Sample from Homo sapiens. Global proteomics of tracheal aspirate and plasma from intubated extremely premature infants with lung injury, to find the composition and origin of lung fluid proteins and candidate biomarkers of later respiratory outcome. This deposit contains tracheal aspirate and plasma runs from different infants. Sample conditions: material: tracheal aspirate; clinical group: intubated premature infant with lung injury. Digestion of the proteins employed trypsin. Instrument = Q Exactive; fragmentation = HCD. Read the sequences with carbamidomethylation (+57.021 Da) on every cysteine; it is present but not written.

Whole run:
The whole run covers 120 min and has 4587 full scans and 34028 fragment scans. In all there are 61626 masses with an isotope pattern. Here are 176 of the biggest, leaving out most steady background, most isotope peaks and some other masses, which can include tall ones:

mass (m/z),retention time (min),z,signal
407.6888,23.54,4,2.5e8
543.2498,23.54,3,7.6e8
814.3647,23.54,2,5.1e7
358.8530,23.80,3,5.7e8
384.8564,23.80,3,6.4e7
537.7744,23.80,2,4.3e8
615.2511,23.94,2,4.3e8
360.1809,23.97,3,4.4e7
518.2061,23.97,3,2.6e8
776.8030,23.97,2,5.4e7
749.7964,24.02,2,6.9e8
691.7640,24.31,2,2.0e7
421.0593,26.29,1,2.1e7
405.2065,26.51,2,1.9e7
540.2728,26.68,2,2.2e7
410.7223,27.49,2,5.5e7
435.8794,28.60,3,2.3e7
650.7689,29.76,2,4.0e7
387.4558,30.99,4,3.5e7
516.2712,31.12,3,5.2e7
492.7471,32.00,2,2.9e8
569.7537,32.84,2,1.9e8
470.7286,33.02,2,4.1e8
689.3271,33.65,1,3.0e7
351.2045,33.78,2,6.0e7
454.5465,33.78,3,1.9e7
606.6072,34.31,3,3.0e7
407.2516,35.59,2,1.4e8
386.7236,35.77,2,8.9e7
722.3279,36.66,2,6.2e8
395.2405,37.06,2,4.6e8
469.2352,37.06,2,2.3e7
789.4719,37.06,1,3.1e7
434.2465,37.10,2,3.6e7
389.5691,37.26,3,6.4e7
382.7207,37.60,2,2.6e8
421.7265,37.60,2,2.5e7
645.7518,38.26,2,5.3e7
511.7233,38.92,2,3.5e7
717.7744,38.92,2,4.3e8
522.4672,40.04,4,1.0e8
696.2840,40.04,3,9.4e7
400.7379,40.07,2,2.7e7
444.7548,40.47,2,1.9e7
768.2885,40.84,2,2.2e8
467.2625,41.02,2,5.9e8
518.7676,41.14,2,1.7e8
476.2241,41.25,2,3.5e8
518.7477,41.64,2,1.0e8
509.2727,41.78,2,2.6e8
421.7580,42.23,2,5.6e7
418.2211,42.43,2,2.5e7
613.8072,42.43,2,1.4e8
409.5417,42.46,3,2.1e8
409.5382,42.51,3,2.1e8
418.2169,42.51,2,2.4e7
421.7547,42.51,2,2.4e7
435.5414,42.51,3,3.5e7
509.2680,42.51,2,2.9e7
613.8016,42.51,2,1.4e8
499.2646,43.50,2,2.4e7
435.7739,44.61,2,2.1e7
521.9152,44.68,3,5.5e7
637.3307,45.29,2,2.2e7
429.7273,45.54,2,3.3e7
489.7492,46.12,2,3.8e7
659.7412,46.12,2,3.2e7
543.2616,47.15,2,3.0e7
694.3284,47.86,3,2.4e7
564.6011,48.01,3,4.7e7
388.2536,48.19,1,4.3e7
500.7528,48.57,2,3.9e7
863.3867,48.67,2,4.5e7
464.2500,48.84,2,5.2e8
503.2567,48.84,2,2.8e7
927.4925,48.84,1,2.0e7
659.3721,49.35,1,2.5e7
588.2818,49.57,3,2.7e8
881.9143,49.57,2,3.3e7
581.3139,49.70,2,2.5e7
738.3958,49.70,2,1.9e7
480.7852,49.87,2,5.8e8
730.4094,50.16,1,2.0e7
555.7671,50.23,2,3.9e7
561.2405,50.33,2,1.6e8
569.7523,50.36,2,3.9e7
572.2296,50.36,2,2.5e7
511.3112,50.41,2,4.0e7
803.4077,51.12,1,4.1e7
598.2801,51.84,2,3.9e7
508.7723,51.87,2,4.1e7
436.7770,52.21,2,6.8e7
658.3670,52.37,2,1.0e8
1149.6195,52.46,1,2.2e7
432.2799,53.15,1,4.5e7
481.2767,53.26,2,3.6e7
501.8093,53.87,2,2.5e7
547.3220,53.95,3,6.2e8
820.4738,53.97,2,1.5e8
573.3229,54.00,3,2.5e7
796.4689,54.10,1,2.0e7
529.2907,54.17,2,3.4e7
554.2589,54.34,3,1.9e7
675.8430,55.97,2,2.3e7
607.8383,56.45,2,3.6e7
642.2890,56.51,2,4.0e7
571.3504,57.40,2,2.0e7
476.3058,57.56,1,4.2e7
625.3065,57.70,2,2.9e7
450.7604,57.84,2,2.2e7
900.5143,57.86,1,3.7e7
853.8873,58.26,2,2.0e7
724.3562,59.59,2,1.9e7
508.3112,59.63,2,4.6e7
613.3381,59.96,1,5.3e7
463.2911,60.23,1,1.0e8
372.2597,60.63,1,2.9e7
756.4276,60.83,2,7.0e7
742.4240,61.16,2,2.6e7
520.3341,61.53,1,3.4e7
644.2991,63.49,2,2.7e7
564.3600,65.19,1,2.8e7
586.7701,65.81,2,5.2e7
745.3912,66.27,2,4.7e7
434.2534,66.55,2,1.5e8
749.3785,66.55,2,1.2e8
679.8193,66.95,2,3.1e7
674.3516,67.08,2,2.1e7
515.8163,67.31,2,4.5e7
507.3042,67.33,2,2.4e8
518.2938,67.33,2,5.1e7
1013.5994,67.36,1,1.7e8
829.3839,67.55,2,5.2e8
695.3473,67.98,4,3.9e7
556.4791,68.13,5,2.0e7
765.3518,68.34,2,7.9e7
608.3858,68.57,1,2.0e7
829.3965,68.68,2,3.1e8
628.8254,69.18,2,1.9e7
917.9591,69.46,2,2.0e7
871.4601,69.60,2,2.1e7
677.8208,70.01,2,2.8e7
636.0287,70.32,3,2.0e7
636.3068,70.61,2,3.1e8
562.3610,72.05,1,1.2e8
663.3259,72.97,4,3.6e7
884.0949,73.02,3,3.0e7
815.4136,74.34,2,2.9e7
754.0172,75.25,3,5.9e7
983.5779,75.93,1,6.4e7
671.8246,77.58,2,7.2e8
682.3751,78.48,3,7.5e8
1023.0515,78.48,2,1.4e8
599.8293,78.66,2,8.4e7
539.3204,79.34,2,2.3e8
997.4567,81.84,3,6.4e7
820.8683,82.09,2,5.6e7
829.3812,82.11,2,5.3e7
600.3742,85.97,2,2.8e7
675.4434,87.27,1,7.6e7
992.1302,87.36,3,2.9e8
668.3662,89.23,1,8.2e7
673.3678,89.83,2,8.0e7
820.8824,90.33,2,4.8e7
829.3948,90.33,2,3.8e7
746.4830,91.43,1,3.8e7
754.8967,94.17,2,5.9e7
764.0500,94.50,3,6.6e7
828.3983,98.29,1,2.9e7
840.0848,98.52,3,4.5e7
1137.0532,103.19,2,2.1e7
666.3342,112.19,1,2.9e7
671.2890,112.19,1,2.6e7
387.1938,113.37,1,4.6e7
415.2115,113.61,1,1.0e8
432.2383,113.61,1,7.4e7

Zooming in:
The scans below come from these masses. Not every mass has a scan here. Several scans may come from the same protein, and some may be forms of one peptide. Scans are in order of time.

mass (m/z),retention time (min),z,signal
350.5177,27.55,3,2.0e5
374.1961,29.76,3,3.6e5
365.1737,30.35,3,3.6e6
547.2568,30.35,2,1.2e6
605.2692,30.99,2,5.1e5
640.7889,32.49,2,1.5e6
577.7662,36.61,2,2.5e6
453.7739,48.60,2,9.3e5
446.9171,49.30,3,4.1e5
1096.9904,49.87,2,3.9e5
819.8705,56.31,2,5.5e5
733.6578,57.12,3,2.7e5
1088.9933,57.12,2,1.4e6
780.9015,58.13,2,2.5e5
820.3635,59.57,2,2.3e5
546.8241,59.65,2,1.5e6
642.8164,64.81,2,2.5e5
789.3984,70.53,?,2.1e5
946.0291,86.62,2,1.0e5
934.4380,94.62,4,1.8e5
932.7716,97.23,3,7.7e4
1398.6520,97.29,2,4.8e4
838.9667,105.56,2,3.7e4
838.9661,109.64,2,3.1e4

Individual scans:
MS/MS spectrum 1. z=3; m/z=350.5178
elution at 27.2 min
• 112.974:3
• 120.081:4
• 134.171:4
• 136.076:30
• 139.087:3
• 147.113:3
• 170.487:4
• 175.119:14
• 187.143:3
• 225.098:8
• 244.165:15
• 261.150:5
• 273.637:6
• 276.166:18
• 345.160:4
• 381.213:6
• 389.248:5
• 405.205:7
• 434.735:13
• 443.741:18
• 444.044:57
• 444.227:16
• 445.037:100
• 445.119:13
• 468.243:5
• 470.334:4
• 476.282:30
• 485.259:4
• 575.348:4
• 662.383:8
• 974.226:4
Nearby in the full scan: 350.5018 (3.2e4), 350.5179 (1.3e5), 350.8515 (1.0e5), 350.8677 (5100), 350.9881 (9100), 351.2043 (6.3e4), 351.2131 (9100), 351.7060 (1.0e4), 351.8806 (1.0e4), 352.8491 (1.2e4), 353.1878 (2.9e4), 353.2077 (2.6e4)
Ion assignments:
y1 +R 175.119
y2 +T 276.166
y3 +L 389.248
y4 +S 476.282
y5 +V 575.348
y6 +S 662.383
y8²⁺ +SH 443.741
y8-H2O²⁺ 434.735
Imm-Y 136.076
Ranking:
1) YSHSVSLTR	high
Source protein: IgGFc-binding protein (FCGBP, Q9Y6R7)

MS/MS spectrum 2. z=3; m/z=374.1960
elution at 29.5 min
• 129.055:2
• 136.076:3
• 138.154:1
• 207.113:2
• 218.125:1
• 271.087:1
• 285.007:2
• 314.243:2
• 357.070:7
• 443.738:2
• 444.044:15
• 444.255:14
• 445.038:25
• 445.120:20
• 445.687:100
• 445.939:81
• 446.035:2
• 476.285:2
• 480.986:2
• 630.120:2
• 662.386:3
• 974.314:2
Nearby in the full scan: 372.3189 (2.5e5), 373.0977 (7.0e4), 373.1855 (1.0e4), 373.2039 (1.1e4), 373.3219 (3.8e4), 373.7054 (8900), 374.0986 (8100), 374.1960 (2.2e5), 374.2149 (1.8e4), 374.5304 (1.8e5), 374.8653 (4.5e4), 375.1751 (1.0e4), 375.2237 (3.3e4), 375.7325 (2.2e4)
Relative to scan 1, this peptide measures about 71.03 Da heavier. Shared peaks include that scan's y4, y6 and y8²⁺.
Ion assignments:
y4 476.285
y6 +SV 662.386
y8²⁺ +SH 443.738
a2 207.113
Imm-Y 136.076
Ranking:
1) AYSHSVSLTR	fairly high
Source protein: IgGFc-binding protein (FCGBP, Q9Y6R7)

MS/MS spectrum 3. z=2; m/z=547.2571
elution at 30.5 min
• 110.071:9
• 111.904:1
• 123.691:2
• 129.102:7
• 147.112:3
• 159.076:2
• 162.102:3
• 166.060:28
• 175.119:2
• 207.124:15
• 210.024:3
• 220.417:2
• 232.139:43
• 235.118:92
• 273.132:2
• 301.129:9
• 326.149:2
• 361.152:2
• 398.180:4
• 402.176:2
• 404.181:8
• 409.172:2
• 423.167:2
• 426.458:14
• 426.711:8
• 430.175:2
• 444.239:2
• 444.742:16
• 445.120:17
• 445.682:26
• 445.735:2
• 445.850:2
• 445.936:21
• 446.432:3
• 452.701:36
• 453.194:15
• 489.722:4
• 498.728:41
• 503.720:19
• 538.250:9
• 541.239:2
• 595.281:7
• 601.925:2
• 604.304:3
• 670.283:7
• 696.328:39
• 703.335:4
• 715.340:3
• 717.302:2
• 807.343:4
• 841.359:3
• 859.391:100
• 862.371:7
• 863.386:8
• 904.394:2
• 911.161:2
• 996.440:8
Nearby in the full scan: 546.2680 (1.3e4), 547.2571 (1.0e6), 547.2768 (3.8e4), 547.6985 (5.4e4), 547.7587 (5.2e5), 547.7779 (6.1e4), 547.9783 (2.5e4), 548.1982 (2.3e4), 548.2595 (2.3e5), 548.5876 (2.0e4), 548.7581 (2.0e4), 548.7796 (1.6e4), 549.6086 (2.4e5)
Ion assignments:
y1 +R 175.119
y2 +G 232.139
y5 +TFD 595.281
y6 +T 696.328
y7 +Y 859.391
y8 +H 996.440
y8²⁺ 498.728
b2 +PH 235.118
b3 +Y 398.180
b7 862.371
y8-H2O²⁺ 489.722
a2 207.124
prec-H2O²⁺ 538.250
int. HY-CO 273.132
int. HY 301.129
int. HYT 402.176
Imm-H 110.071
Ranking:
1) PHYTTFDGR	high
Source protein: IgGFc-binding protein (FCGBP, Q9Y6R7)

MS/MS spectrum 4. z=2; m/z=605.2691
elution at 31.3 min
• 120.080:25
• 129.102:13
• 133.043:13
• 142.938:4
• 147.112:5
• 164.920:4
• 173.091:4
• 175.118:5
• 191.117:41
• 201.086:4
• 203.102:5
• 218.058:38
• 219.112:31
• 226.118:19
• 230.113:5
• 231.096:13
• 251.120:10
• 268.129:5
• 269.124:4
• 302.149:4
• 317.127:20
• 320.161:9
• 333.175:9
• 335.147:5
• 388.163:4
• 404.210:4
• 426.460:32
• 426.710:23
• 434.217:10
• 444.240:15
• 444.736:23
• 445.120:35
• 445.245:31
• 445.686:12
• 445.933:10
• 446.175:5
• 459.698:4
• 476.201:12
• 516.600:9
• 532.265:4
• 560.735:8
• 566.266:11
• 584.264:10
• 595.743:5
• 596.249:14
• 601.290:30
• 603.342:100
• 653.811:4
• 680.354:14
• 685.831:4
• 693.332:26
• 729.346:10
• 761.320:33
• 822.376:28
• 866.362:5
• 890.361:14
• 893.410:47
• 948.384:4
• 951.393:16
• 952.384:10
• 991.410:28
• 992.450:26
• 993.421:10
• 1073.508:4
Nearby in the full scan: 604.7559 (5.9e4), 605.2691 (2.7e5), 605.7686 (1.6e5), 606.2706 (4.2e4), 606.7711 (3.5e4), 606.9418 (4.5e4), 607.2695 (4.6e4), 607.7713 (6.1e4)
Ion assignments:
y1 +R 175.118
y2 +C 335.147
y3 +V 434.217
y6 +STA 693.332
y7 +E 822.376
y8 +A 893.410
b2 +GC 218.058
b3 +V 317.127
b4 +A 388.163
Imm-C(cam) 133.043
Ranking:
1) GCVAESTAVCR	high
Source protein: IgGFc-binding protein (FCGBP, Q9Y6R7)

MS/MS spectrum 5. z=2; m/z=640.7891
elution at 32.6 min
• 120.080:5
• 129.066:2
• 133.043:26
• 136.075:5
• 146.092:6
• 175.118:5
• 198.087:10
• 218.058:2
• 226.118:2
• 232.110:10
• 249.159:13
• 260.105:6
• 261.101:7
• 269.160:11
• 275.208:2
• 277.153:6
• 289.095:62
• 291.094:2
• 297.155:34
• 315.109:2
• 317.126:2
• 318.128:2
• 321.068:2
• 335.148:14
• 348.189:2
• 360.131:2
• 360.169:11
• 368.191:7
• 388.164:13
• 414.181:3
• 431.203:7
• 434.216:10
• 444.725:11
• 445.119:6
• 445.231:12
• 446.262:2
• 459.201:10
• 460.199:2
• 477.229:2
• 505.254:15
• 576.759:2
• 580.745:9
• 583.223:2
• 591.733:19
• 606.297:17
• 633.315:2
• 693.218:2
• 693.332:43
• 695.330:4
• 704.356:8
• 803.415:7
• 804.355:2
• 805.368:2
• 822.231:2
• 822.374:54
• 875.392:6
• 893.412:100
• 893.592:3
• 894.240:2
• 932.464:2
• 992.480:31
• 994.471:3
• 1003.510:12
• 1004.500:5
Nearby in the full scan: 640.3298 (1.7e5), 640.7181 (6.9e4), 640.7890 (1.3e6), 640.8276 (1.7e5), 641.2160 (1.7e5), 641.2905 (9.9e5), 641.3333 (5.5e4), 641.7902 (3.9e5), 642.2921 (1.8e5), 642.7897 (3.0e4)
Relative to scan 4, this peptide measures about 71.04 Da heavier. Shared peaks include that scan's y1, y2, y3, y6, y7 and y8. Moved by the same mass: that scan's b2 to 289.095 (b3 here), b3 to 388.164 (b4 here), b4 to 459.201 (b5 here).
Ion assignments:
y1 +R 175.118
y2 +C 335.148
y3 +V 434.216
y4 +A 505.254
y5 +T 606.297
y6 +S 693.332
y7 +E 822.374
y8 +A 893.412
y9 +V 992.480
y10²⁺ +C 576.759
b2 +AG 129.066
b3 +C 289.095
b4 +V 388.164
b5 +A 459.201
a3 261.101
a4 360.169
a5 431.203
int. GC 218.058
int. CV-CO 232.110
int. CV 260.105
int. GCV 317.126
int. EST 318.128
Imm-C(cam) 133.043
Ranking:
1) AGCVAESTAVCR	high
Source protein: IgGFc-binding protein (FCGBP, Q9Y6R7)
Probable second peptide in the scan: YLAEVAAGDDKK (2+), giving y2 275.208, b2 277.153, b3 348.189, b4 477.229, y6 633.315, y7 704.356, y9 932.464

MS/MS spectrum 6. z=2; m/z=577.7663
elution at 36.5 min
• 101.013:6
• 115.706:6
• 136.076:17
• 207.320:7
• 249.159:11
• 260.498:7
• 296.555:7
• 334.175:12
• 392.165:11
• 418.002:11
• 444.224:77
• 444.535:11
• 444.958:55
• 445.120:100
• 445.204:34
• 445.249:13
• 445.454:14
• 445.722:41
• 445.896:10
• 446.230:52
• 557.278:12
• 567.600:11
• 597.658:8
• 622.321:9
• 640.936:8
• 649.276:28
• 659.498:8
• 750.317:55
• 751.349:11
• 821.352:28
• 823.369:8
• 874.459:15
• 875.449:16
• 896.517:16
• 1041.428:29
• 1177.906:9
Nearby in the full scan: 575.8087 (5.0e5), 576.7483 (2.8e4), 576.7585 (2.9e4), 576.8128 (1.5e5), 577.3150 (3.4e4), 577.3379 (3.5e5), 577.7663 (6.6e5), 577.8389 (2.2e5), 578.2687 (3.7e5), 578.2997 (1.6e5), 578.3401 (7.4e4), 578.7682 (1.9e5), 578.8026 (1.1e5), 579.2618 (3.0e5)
Ion assignments:
y3 +CGR 392.165
y6 +AAD 649.276
y7 +T 750.317
y8 +A 821.352
y10 +GY 1041.428
b3 +IGY 334.175
Imm-Y 136.076
Ranking:
1) IGYATAADCGR	high
Source protein: IgGFc-binding protein (FCGBP, Q9Y6R7)

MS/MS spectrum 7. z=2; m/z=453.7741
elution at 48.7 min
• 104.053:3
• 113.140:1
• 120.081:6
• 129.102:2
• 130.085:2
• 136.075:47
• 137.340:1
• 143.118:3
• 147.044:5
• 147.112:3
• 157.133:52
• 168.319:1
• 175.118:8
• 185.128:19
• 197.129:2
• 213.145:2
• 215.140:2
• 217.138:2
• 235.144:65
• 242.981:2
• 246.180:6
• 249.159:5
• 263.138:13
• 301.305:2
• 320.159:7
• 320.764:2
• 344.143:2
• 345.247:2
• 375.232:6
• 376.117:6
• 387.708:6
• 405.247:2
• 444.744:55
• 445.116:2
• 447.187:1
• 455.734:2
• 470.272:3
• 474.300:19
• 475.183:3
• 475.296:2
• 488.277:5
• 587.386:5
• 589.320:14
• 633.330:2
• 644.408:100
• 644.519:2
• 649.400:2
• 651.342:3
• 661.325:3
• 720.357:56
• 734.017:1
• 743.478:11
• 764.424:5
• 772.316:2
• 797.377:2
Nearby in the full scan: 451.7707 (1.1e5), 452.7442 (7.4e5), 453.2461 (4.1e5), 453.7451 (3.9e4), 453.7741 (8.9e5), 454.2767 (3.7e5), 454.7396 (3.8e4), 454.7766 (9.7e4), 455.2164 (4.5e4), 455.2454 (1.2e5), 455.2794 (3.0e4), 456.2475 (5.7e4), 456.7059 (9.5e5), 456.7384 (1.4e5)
Ion assignments:
y1 +R 175.118
y3 +TV 375.232
y4 +V 474.300
y5 +L 587.386
y6 +G 644.408
y7 +V 743.478
b2 +YV 263.138
b3 +G 320.159
a2 235.144
Imm-Y 136.075
Ranking:
1) YVGLVTVR	high
Source protein: IgGFc-binding protein (FCGBP, Q9Y6R7)

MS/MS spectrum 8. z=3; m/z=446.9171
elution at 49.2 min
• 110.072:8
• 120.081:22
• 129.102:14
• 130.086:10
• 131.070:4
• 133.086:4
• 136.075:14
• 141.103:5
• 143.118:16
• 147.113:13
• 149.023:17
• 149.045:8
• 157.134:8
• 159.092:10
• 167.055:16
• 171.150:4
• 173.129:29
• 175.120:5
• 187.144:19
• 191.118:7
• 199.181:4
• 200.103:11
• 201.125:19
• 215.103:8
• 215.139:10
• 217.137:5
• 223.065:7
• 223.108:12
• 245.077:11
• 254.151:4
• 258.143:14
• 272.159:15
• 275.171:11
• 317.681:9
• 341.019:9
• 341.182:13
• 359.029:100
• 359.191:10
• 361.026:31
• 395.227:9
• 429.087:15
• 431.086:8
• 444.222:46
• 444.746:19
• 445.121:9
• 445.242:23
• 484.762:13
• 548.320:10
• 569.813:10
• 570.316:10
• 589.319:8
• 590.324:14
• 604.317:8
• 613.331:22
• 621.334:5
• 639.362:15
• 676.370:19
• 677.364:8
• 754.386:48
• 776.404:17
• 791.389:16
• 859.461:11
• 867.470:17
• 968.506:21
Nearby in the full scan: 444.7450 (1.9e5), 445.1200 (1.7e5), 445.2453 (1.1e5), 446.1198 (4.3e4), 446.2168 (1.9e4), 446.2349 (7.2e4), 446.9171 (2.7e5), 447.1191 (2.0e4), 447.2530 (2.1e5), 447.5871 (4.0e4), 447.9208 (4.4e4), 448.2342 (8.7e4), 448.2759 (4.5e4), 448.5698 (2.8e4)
Ion assignments:
y1 +K 147.113
y3 +GA 275.171
y7 639.362
y8 +D 754.386
y9 +I 867.470
y10 +T 968.506
y10²⁺ 484.762
y12²⁺ +GL 569.813
y13²⁺ +S 613.331
b2 +IS 201.125
b3 +G 258.143
y1-H2O 129.102
y1-NH3 130.086
y13-H2O²⁺ 604.317
a2 173.129
int. GLT-H2O 254.151
int. GLT 272.159
int. SGLT 359.191
Imm-H 110.072
y12²⁺ isotope 570.316
Ranking:
1) ISGLTIDGHAVGAK	high
Source protein: IgGFc-binding protein (FCGBP, Q9Y6R7)

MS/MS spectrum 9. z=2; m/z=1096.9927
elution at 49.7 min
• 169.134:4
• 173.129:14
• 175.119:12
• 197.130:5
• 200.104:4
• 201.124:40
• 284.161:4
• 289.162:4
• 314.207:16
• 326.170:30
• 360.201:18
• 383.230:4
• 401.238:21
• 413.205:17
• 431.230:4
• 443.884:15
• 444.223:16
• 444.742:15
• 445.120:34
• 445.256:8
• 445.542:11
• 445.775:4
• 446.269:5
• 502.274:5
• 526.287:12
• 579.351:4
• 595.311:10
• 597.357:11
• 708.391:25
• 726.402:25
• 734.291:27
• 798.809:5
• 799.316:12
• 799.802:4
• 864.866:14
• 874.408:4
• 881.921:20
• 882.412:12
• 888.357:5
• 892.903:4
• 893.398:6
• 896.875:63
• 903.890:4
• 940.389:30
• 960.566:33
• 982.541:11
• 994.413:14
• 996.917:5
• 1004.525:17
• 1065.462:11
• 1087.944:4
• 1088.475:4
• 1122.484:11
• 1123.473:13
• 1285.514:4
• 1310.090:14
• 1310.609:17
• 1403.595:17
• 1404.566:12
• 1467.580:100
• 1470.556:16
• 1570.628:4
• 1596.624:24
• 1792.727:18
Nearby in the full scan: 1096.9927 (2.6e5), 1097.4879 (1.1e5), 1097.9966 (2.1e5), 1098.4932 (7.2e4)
Ion assignments:
y1 +R 175.119
y3 +GQ 360.201
y4 +A 431.230
y5 +A 502.274
y9 994.413
y10 +E 1123.473
y13 +PSC 1467.580
y13²⁺ 734.291
y14 +E 1596.624
y14²⁺ 798.809
y16 +PV 1792.727
y16²⁺ 896.875
y17²⁺ +S 940.389
y18²⁺ +L 996.917
b2 +TV 201.124
b3 +L 314.207
b4 +S 401.238
b6 +PV 597.357
b7 +E 726.402
b13 1403.595
y16-NH3²⁺ 888.357
b4-H2O 383.230
b6-H2O 579.351
b7-H2O 708.391
a2 173.129
prec-NH3²⁺ 1088.475
int. PV-CO 169.134
int. PV 197.130
int. AAG 200.104
int. SPV 284.161
int. PVE 326.170
int. SPVE 413.205
Ranking:
1) TVLSPVEPSCEGM(+15.99)QCAAGQR	high
Source protein: IgGFc-binding protein (FCGBP, Q9Y6R7)

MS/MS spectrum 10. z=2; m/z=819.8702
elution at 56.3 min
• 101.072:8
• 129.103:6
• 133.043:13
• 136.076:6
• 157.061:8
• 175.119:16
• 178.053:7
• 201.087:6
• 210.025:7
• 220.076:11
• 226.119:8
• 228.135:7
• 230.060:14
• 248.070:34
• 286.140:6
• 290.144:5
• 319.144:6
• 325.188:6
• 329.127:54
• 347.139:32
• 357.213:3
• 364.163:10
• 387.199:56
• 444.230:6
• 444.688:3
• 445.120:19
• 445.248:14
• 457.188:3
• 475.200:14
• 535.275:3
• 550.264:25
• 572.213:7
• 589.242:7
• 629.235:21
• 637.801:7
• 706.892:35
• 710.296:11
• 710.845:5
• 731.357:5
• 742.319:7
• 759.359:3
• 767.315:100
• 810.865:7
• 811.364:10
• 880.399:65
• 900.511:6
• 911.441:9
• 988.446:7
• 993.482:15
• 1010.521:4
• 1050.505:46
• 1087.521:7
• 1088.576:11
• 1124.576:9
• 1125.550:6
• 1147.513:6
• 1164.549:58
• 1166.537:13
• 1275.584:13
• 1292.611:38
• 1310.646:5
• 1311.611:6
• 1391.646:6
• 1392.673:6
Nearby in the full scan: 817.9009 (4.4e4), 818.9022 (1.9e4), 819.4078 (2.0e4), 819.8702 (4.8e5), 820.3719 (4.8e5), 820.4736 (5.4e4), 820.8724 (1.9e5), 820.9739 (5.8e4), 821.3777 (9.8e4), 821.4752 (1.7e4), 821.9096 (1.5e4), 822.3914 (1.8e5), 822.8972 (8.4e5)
Ion assignments:
y1 +R 175.119
y2 +D 290.144
y3 +P 387.199
y4 +Y 550.264
y5 +C 710.296
y6 +G 767.315
y7 +L 880.399
y8 +L 993.482
y9 +G 1050.505
y10 +N 1164.549
y11 +Q 1292.611
b2 +CS 248.070
b3 +V 347.139
b4 +Q 475.200
b5 +N 589.242
y10-NH3 1147.513
y11-NH3 1275.584
y11-H2O²⁺ 637.801
b2-H2O 230.060
b3-H2O 329.127
b4-H2O 457.188
b5-NH3 572.213
b6-NH3 629.235
b7-NH3 742.319
b9-H2O 911.441
a1 133.043
a2 220.076
a3 319.144
prec-H2O²⁺ 810.865
prec-NH3²⁺ 811.364
int. VQ 228.135
int. LLGC 444.230
Imm-Q 101.072
Imm-Y 136.076
Ranking:
1) CSVQNGLLGCYPDR	high
Source protein: IgGFc-binding protein (FCGBP, Q9Y6R7)

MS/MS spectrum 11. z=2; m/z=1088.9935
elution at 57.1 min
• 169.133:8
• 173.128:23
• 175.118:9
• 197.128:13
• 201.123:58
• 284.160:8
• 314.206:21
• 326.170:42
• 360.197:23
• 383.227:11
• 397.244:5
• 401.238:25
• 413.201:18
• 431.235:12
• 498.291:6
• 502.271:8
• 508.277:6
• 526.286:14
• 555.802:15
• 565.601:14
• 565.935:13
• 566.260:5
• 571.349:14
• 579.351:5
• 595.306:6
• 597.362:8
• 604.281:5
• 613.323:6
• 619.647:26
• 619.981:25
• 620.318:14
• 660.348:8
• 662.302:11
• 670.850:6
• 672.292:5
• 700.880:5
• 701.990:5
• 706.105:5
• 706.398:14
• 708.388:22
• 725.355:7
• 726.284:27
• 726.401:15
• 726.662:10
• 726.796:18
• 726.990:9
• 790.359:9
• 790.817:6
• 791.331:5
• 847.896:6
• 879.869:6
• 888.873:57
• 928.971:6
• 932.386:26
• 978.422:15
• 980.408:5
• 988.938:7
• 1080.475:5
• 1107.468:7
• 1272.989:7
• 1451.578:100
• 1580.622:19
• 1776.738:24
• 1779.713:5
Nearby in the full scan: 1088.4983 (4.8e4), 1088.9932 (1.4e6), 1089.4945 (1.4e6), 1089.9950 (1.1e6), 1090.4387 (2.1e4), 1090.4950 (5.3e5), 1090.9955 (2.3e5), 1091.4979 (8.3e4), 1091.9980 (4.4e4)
Relative to scan 9, the neutral mass is about 16.00 Da lighter. The peaks in common include that scan's b3, b4, b6, b7, y1, y3, y4 and y5. Moved by the same mass, divided by the ion's charge: that scan's y9 to 978.422, y10 to 1107.468, y13 to 1451.578, y14 to 1580.622, y14²⁺ to 790.817.
Ion assignments:
y1 +R 175.118
y3 +GQ 360.197
y4 +A 431.235
y5 +A 502.271
y6 +C 662.302
y7 +Q 790.359
y9 +GM 978.422
y10 +E 1107.468
y13 +PSC 1451.578
y14 +E 1580.622
y14²⁺ 790.817
y16 +PV 1776.738
y16²⁺ 888.873
y17²⁺ +S 932.386
y18²⁺ +L 988.938
b2 +TV 201.123
b3 +L 314.206
b4 +S 401.238
b5 +P 498.291
b6 +V 597.362
b7 +E 726.401
y16-H2O²⁺ 879.869
b4-H2O 383.227
b6-H2O 579.351
b7-H2O 708.388
a2 173.128
prec-NH3²⁺ 1080.475
int. PV-CO 169.133
int. PV 197.128
int. SPV 284.160
int. PVE 326.170
int. VLSP 397.244
int. SPVE 413.201
Ranking:
1) TVLSPVEPSCEGMQCAAGQR	high
Source protein: IgGFc-binding protein (FCGBP, Q9Y6R7)

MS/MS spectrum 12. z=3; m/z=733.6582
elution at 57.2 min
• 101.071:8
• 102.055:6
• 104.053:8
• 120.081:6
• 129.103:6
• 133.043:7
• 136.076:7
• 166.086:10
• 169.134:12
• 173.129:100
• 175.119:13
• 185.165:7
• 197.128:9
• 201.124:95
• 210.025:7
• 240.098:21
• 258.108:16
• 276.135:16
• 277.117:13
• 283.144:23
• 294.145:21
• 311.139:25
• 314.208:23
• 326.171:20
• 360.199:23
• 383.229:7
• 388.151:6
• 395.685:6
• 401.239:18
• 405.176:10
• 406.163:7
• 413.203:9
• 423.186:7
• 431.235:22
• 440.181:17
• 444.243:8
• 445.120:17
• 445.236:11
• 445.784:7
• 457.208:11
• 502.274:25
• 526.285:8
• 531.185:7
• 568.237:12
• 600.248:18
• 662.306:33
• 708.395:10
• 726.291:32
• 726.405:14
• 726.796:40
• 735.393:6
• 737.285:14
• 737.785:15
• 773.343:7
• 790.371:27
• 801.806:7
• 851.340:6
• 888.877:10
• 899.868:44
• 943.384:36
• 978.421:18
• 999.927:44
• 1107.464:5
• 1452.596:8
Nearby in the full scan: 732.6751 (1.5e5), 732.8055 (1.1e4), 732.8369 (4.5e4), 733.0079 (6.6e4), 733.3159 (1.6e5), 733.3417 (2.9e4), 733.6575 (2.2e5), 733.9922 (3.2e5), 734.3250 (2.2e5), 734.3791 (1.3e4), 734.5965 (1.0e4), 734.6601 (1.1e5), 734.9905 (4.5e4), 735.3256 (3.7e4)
Against scan 11, the neutral mass is about 21.98 Da heavier. Recurring here: that scan's b4, y1, y3, y4, y5, y6, y9 and y10. Moved by the same mass, divided by the ion's charge: scan 11's y14²⁺ to 801.806, y16²⁺ to 899.868, y17²⁺ to 943.384, y18²⁺ to 999.927.
Ion assignments:
y1 +R 175.119
y3 +GQ 360.199
y4 +A 431.235
y5 +A 502.274
y6 +C 662.306
y7²⁺ +Q 395.685
y9 +GM 978.421
y10 +E 1107.464
y13²⁺ +PSC 726.291
y14²⁺ +E(+21.98) 801.806
y15²⁺ +V 851.340
y16²⁺ +P 899.868
y17²⁺ +S 943.384
y18²⁺ +L 999.927
b2 +TV 201.124
b3 +L 314.208
b4 +S 401.239
y7-NH3 773.343
b4-H2O 383.229
a2 173.129
int. PV-CO 169.134
int. PV 197.128
int. PSCEG 531.185
Imm-Q 101.071
Imm-E 102.055
Imm-M 104.053
Imm-C(cam) 133.043
y13²⁺ isotope 726.796
Ranking:
1) TVLSPVEPSCEGMQCAAGQR plus a sodium ion in place of a proton (+21.982 Da), site not determined	fairly high
Source protein: IgGFc-binding protein (FCGBP, Q9Y6R7)

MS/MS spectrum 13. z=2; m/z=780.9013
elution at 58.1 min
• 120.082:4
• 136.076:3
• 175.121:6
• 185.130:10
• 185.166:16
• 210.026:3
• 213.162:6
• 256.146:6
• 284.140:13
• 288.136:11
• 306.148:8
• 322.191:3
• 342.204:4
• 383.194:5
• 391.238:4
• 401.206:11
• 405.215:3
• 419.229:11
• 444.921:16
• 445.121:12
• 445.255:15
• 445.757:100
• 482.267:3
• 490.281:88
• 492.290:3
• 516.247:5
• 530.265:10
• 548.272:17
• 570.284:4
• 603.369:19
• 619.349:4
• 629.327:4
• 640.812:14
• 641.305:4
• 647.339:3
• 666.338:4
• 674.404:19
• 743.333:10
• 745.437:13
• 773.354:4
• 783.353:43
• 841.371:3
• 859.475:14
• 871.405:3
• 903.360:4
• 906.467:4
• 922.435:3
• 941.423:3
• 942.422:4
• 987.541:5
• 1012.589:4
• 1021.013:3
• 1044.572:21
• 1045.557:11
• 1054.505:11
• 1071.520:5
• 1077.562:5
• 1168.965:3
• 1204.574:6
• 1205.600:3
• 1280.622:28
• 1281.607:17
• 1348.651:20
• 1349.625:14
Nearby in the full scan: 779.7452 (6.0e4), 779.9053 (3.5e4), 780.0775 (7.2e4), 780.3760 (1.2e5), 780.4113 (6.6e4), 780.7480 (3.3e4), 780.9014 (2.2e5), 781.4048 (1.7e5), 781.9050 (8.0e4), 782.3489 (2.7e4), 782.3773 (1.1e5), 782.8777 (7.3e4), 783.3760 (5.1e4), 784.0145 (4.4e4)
Ion assignments:
y1 +R 175.121
y2 +F 322.191
y4 +PA 490.281
y5 +L 603.369
y6 +A 674.404
y7 +A 745.437
y8 +N 859.475
y9 +Q 987.541
y10 +G 1044.572
y11 +C 1204.574
y13 +GS 1348.651
b2 +LV 213.162
b11 1071.520
b10-NH3 941.423
b11-NH3 1054.505
a2 185.166
Imm-F 120.082
b10-NH3 isotope 942.422
Ranking:
1) LVGSCGQNAALPAFR	high
Source protein: IgGFc-binding protein (FCGBP, Q9Y6R7)

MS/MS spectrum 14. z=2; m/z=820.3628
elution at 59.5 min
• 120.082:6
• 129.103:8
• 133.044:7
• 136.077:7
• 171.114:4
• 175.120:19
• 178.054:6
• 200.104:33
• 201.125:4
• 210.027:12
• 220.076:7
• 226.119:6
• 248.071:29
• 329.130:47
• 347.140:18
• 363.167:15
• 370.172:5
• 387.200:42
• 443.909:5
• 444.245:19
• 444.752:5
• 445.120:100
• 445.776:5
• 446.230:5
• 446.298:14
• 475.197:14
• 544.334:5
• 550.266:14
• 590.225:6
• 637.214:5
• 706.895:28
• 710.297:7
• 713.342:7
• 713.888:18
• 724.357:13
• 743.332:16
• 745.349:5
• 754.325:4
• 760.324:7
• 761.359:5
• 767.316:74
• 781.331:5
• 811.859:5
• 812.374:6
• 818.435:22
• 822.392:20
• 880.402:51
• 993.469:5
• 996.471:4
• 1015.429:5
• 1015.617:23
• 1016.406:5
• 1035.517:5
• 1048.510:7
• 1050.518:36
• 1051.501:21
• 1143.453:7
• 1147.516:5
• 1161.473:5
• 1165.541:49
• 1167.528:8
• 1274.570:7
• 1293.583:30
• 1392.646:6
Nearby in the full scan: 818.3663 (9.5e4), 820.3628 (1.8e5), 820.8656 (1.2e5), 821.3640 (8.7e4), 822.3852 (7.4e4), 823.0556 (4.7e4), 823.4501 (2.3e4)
Relative to scan 10, the neutral mass is about 0.99 Da heavier. Shared peaks include scan 10's y1, y3, y4, y5, y6, y7, y8 and y9. Shifted by that mass: that scan's b5 to 590.225, y10 to 1165.541, y11 to 1293.583.
Ion assignments:
y1 +R 175.120
y3 +PD 387.200
y4 +Y 550.266
y5 +C 710.297
y6 +G 767.316
y7 +L 880.402
y8 +L 993.469
y9 +G 1050.518
y10 +N(+0.98) 1165.541
y11 +Q 1293.583
y12 +V 1392.646
b2 +CS 248.071
b3 +V 347.140
b4 +Q 475.197
b5 +N(+0.98) 590.225
b7 +GL 760.324
y3-NH3 370.172
y10-H2O 1147.516
b3-H2O 329.130
a1 133.044
a2 220.076
prec-NH3²⁺ 811.859
int. GL 171.114
Imm-Y 136.077
Ranking:
1) CSVQN(+0.98)GLLGCYPDR	high
Source protein: IgGFc-binding protein (FCGBP, Q9Y6R7)

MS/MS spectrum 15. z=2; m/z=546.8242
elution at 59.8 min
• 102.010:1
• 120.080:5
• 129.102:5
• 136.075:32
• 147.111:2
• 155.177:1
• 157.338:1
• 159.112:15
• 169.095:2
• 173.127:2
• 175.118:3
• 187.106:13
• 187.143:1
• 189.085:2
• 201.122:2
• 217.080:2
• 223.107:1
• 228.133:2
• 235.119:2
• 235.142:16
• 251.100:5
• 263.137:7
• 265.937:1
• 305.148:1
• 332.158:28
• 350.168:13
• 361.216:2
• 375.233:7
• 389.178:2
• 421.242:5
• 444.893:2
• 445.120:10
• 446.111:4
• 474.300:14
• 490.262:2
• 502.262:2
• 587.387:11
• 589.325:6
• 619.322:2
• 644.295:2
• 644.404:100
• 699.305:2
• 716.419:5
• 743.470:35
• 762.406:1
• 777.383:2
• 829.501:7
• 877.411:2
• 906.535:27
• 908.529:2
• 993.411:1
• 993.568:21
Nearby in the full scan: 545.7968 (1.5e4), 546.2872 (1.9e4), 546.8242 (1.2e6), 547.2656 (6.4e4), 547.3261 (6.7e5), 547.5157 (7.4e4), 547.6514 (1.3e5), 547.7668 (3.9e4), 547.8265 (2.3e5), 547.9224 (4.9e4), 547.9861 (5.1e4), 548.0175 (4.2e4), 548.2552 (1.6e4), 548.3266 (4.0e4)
Compared with scan 7, the neutral mass is about 186.10 Da heavier. Shared peaks include that scan's y1, y3, y4, y5, y6 and y7.
Ion assignments:
y1 +R 175.118
y3 +TV 375.233
y4 +V 474.300
y5 +L 587.387
y6 +G 644.404
y7 +V 743.470
y8 +Y 906.535
y9 +S 993.568
b2 +VS 187.106
b3 +Y 350.168
b2-H2O 169.095
b3-H2O 332.158
a2 159.112
int. VT-CO 173.127
int. VT 201.122
int. SY-CO 223.107
int. YV-CO 235.142
int. SY 251.100
int. YV 263.137
Imm-Y 136.075
Ranking:
1) VSYVGLVTVR	high
Source protein: IgGFc-binding protein (FCGBP, Q9Y6R7)

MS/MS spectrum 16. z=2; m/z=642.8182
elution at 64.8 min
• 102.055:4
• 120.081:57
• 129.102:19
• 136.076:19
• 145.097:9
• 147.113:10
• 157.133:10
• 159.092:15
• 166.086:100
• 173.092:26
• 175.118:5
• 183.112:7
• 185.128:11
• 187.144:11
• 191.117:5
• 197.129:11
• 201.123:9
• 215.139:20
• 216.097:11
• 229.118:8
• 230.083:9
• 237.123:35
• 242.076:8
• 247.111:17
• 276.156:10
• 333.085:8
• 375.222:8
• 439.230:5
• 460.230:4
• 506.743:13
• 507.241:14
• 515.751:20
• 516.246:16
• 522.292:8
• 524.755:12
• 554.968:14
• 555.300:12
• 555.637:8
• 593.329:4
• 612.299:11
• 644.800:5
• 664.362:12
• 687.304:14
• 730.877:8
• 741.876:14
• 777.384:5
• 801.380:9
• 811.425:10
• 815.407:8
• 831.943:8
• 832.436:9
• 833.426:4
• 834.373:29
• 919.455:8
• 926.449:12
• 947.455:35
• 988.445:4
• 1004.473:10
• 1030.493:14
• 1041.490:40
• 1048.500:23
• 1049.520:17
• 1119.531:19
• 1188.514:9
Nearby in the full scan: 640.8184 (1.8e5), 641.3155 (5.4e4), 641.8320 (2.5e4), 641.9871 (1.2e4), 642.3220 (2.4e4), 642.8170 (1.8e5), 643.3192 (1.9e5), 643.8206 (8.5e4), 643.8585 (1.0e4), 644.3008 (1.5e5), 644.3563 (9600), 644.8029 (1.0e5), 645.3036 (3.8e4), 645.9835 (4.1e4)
Ion assignments:
y1 +F 166.086
y2 +A 237.123
b2 +NT 216.097
b6 687.304
b7 +F 834.373
b8 +L 947.455
b9 +T 1048.500
b9²⁺ 524.755
b10 +A 1119.531
b9-H2O 1030.493
b9-H2O²⁺ 515.751
b9-NH3²⁺ 516.246
a8 919.455
int. TA-CO 145.097
int. TA 173.092
int. LT-CO 187.144
int. LT-H2O 197.129
int. LT 215.139
Imm-E 102.055
Imm-F 120.081
Ranking:
1) NTGREEFLTAF	high
Source protein: IgGFc-binding protein (FCGBP, Q9Y6R7)

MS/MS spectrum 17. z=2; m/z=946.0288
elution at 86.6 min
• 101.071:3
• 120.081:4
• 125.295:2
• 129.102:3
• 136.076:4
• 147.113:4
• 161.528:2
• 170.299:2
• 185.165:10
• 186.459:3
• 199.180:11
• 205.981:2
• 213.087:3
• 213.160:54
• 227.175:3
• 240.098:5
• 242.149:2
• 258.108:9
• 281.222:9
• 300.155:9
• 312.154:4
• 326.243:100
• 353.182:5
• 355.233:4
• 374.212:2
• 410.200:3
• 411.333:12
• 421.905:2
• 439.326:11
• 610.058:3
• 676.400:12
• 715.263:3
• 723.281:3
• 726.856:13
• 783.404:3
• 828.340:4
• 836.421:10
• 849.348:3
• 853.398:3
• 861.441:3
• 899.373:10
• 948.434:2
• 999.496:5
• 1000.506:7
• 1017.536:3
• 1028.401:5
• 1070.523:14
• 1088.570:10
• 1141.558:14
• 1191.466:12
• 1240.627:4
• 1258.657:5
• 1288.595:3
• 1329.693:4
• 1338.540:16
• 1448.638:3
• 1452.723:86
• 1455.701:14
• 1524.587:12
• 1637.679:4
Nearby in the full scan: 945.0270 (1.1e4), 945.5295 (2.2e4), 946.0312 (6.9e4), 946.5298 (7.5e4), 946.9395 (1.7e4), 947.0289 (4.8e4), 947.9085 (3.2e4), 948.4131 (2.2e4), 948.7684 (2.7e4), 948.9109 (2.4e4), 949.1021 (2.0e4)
Ion assignments:
y1 +K 147.113
y6 676.400
y7 +C 836.421
y8 +Y 999.496
y9 +A 1070.523
y10 +A 1141.558
y11 +V 1240.627
y13 +PD 1452.723
y13²⁺ 726.856
y14²⁺ +I 783.404
b2 +LV 213.160
b3 +L 326.243
b4 +I 439.326
y1-H2O 129.102
a2 185.165
a4 411.333
int. LI-CO 199.180
int. PD 213.087
int. LI 227.175
int. VAA 242.149
int. PDV 312.154
Imm-Y 136.076
Ranking:
1) LVLIPDVAAYCPAYVVK	high
Source protein: IgGFc-binding protein (FCGBP, Q9Y6R7)

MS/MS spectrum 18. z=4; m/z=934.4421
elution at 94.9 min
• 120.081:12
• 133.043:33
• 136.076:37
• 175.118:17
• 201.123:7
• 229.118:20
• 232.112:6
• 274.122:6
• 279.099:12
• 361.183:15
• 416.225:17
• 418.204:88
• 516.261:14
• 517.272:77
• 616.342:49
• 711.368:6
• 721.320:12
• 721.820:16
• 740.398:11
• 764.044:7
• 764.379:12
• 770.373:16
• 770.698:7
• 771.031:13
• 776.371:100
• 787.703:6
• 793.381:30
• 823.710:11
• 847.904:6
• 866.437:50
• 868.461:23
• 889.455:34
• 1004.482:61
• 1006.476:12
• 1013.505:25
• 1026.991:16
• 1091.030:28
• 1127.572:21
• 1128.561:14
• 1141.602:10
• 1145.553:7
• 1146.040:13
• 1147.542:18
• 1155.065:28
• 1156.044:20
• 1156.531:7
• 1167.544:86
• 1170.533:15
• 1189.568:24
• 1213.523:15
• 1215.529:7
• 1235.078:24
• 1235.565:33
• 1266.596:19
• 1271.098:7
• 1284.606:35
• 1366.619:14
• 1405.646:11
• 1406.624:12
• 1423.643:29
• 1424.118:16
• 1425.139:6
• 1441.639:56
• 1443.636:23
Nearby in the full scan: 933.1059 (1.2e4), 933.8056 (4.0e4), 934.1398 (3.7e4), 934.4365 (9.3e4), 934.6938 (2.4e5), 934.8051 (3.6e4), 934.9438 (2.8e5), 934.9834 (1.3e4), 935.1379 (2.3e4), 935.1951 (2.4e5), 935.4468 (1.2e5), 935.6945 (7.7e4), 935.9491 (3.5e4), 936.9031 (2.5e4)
Ion assignments:
y1 +R 175.118
y3 +GE 361.183
y4 +G 418.204
y5 +V 517.272
y6 +V 616.342
y7 +C 776.371
y8 +L 889.455
y9 +D 1004.482
y10 +Y 1167.544
y11 +V 1266.596
y19²⁺ 1147.542
b2 +LD 229.118
b11 1213.523
b13 +LD 1441.639
b13²⁺ 721.320
b15²⁺ +PR 847.904
b19²⁺ 1091.030
b20²⁺ +Q 1155.065
b20³⁺ 770.373
b21²⁺ +C 1235.078
b21³⁺ 823.710
b22²⁺ +V 1284.606
b24²⁺ +YD 1423.643
b20-H2O²⁺ 1146.040
a2 201.123
int. LC 274.122
int. YD 279.099
Imm-F 120.081
Imm-C(cam) 133.043
Imm-Y 136.076
b13²⁺ isotope 721.820
Ranking:
1) LDGPFAVCHDTLDPRPFLEQCVYDLCVVGGER	high
Source protein: IgGFc-binding protein (FCGBP, Q9Y6R7)

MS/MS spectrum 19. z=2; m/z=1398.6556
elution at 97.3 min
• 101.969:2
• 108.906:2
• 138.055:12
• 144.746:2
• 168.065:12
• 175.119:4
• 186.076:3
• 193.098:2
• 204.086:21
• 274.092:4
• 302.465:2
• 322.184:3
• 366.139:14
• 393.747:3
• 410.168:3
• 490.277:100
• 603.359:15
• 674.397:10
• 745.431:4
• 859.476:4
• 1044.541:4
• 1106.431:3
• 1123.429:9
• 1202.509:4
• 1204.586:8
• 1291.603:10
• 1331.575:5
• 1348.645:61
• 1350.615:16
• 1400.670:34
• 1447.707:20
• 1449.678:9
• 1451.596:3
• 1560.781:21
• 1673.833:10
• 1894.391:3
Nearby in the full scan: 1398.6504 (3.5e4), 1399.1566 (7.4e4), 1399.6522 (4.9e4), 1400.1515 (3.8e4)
Relative to scan 13, the neutral mass is about 1235.51 Da heavier. Shared peaks include that scan's y2, y4, y5, y6, y7, y8, y11 and y13.
Ion assignments:
y1 +R 175.119
y2 +F 322.184
y4 +PA 490.277
y5 +L 603.359
y6 +A 674.397
y7 +A 745.431
y8 +N 859.476
y10 +GQ 1044.541
y11 +C 1204.586
y12 +S 1291.603
y13 +G 1348.645
y14 +V 1447.707
y15 +L 1560.781
b3 +FDF 410.168
b9 1123.429
b11-H2O 1331.575
Ranking:
1) FDFMGTCTYLLVGSCGQNAALPAFR	high
Source protein: IgGFc-binding protein (FCGBP, Q9Y6R7)

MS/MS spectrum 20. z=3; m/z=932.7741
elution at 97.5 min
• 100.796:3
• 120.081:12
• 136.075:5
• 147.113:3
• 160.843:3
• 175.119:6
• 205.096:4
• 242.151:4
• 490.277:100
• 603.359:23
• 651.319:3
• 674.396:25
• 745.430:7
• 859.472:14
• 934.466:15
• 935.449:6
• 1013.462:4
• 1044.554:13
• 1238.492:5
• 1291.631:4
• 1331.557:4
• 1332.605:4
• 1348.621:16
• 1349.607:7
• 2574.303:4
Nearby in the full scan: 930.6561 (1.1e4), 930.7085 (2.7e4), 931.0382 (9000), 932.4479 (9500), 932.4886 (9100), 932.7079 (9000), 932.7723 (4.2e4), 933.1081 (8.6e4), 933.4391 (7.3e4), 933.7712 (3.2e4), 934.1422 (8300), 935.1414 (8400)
The same neutral mass as scan 19, at another charge and at about the same time. Recurring here: that scan's y4, y5, y6, y7, y8, y10, y12 and y13.
Ion assignments:
y1 +R 175.119
y4 +PAF 490.277
y5 +L 603.359
y6 +A 674.396
y7 +A 745.430
y8 +N 859.472
y10 +GQ 1044.554
y12 +SC 1291.631
y13 +G 1348.621
b11 1349.607
b11-H2O 1331.557
Imm-F 120.081
Imm-Y 136.075
Ranking:
1) FDFMGTCTYLLVGSCGQNAALPAFR	fairly high
Source protein: IgGFc-binding protein (FCGBP, Q9Y6R7)

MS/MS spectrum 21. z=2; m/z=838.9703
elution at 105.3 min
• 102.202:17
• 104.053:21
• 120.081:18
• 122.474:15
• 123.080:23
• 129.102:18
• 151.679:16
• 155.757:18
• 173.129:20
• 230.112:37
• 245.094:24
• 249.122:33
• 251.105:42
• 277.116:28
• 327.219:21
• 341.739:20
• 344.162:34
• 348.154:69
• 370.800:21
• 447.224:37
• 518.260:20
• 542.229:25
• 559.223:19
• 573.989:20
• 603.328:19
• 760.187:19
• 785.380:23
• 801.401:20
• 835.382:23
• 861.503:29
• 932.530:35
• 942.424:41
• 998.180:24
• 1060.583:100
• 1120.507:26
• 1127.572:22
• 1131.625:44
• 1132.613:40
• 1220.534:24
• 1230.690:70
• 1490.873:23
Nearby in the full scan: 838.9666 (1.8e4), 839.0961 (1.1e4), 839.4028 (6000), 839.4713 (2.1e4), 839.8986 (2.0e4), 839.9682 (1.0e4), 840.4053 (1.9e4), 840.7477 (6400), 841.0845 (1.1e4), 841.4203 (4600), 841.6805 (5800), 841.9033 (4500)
Ion assignments:
y9 861.503
y10 +A 932.530
y12 +GA 1060.583
y13 +A 1131.625
y14 +V 1230.690
b2 +EF 277.116
b3 +A 348.154
b4 +V 447.224
y1-H2O 129.102
a2 249.122
Imm-F 120.081
Ranking:
1) EFAVVAGAAGASVSVTLK	fairly high
Source protein: IgGFc-binding protein (FCGBP, Q9Y6R7)

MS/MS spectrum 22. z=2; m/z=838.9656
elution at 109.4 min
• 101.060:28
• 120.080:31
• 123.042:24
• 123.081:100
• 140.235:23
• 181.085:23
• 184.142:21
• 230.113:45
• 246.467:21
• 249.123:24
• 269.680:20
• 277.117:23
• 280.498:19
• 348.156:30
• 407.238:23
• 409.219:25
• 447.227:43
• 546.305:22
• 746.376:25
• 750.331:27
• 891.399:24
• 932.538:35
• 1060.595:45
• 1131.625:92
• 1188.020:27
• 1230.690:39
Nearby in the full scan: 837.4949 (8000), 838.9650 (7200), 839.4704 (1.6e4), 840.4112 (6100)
The same precursor as scan 21, but 4 min later. Recurring here: scan 21's b2, b3, b4, y10, y12, y13 and y14.
Ion assignments:
y10 932.538
y12 +GA 1060.595
y13 +A 1131.625
y14 +V 1230.690
b2 +EF 277.117
b3 +A 348.156
b4 +V 447.227
a2 249.123
Imm-F 120.080
Ranking:
1) EFAVVAGAAGASVSVTLK	fairly high
Source protein: IgGFc-binding protein (FCGBP, Q9Y6R7)

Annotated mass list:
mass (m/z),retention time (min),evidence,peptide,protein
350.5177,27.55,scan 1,YSHSVSLTR,FCGBP
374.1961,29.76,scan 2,AYSHSVSLTR,FCGBP
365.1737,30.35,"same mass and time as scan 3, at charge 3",PHYTTFDGR,FCGBP
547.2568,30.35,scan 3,PHYTTFDGR,FCGBP
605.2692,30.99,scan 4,GCVAESTAVCR,FCGBP
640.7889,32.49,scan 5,AGCVAESTAVCR,FCGBP
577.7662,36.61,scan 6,IGYATAADCGR,FCGBP
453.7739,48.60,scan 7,YVGLVTVR,FCGBP
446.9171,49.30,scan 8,ISGLTIDGHAVGAK,FCGBP
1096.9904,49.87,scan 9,TVLSPVEPSCEGM(+15.99)QCAAGQR,FCGBP
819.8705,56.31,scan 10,CSVQNGLLGCYPDR,FCGBP
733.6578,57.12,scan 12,"TVLSPVEPSCEGMQCAAGQR plus a sodium ion in place of a proton (+21.982 Da), site not determined",FCGBP
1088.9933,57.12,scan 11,TVLSPVEPSCEGMQCAAGQR,FCGBP
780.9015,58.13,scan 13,LVGSCGQNAALPAFR,FCGBP
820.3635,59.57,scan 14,CSVQN(+0.98)GLLGCYPDR,FCGBP
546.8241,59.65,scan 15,VSYVGLVTVR,FCGBP
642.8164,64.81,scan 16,NTGREEFLTAF,FCGBP
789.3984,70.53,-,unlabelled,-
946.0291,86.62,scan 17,LVLIPDVAAYCPAYVVK,FCGBP
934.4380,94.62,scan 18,LDGPFAVCHDTLDPRPFLEQCVYDLCVVGGER,FCGBP
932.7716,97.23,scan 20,FDFMGTCTYLLVGSCGQNAALPAFR,FCGBP
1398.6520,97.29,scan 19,FDFMGTCTYLLVGSCGQNAALPAFR,FCGBP
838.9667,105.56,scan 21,EFAVVAGAAGASVSVTLK,FCGBP
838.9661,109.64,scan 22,EFAVVAGAAGASVSVTLK,FCGBP

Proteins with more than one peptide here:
- Scans 1, 2, 3, 4, 5, 6, 7, 8, 9, 10, 11, 12, 13, 14, 15, 16, 17, 18, 19, 20, 21 and 22: 17 peptides of IgGFc-binding protein (FCGBP, Q9Y6R7). These scans cover residues 30-40, 158-175, 333-349, 367-380, 424-454, 462-473, 478-486, 525-544, 680-711, 847-860 and 880-904 of its 5405 residues.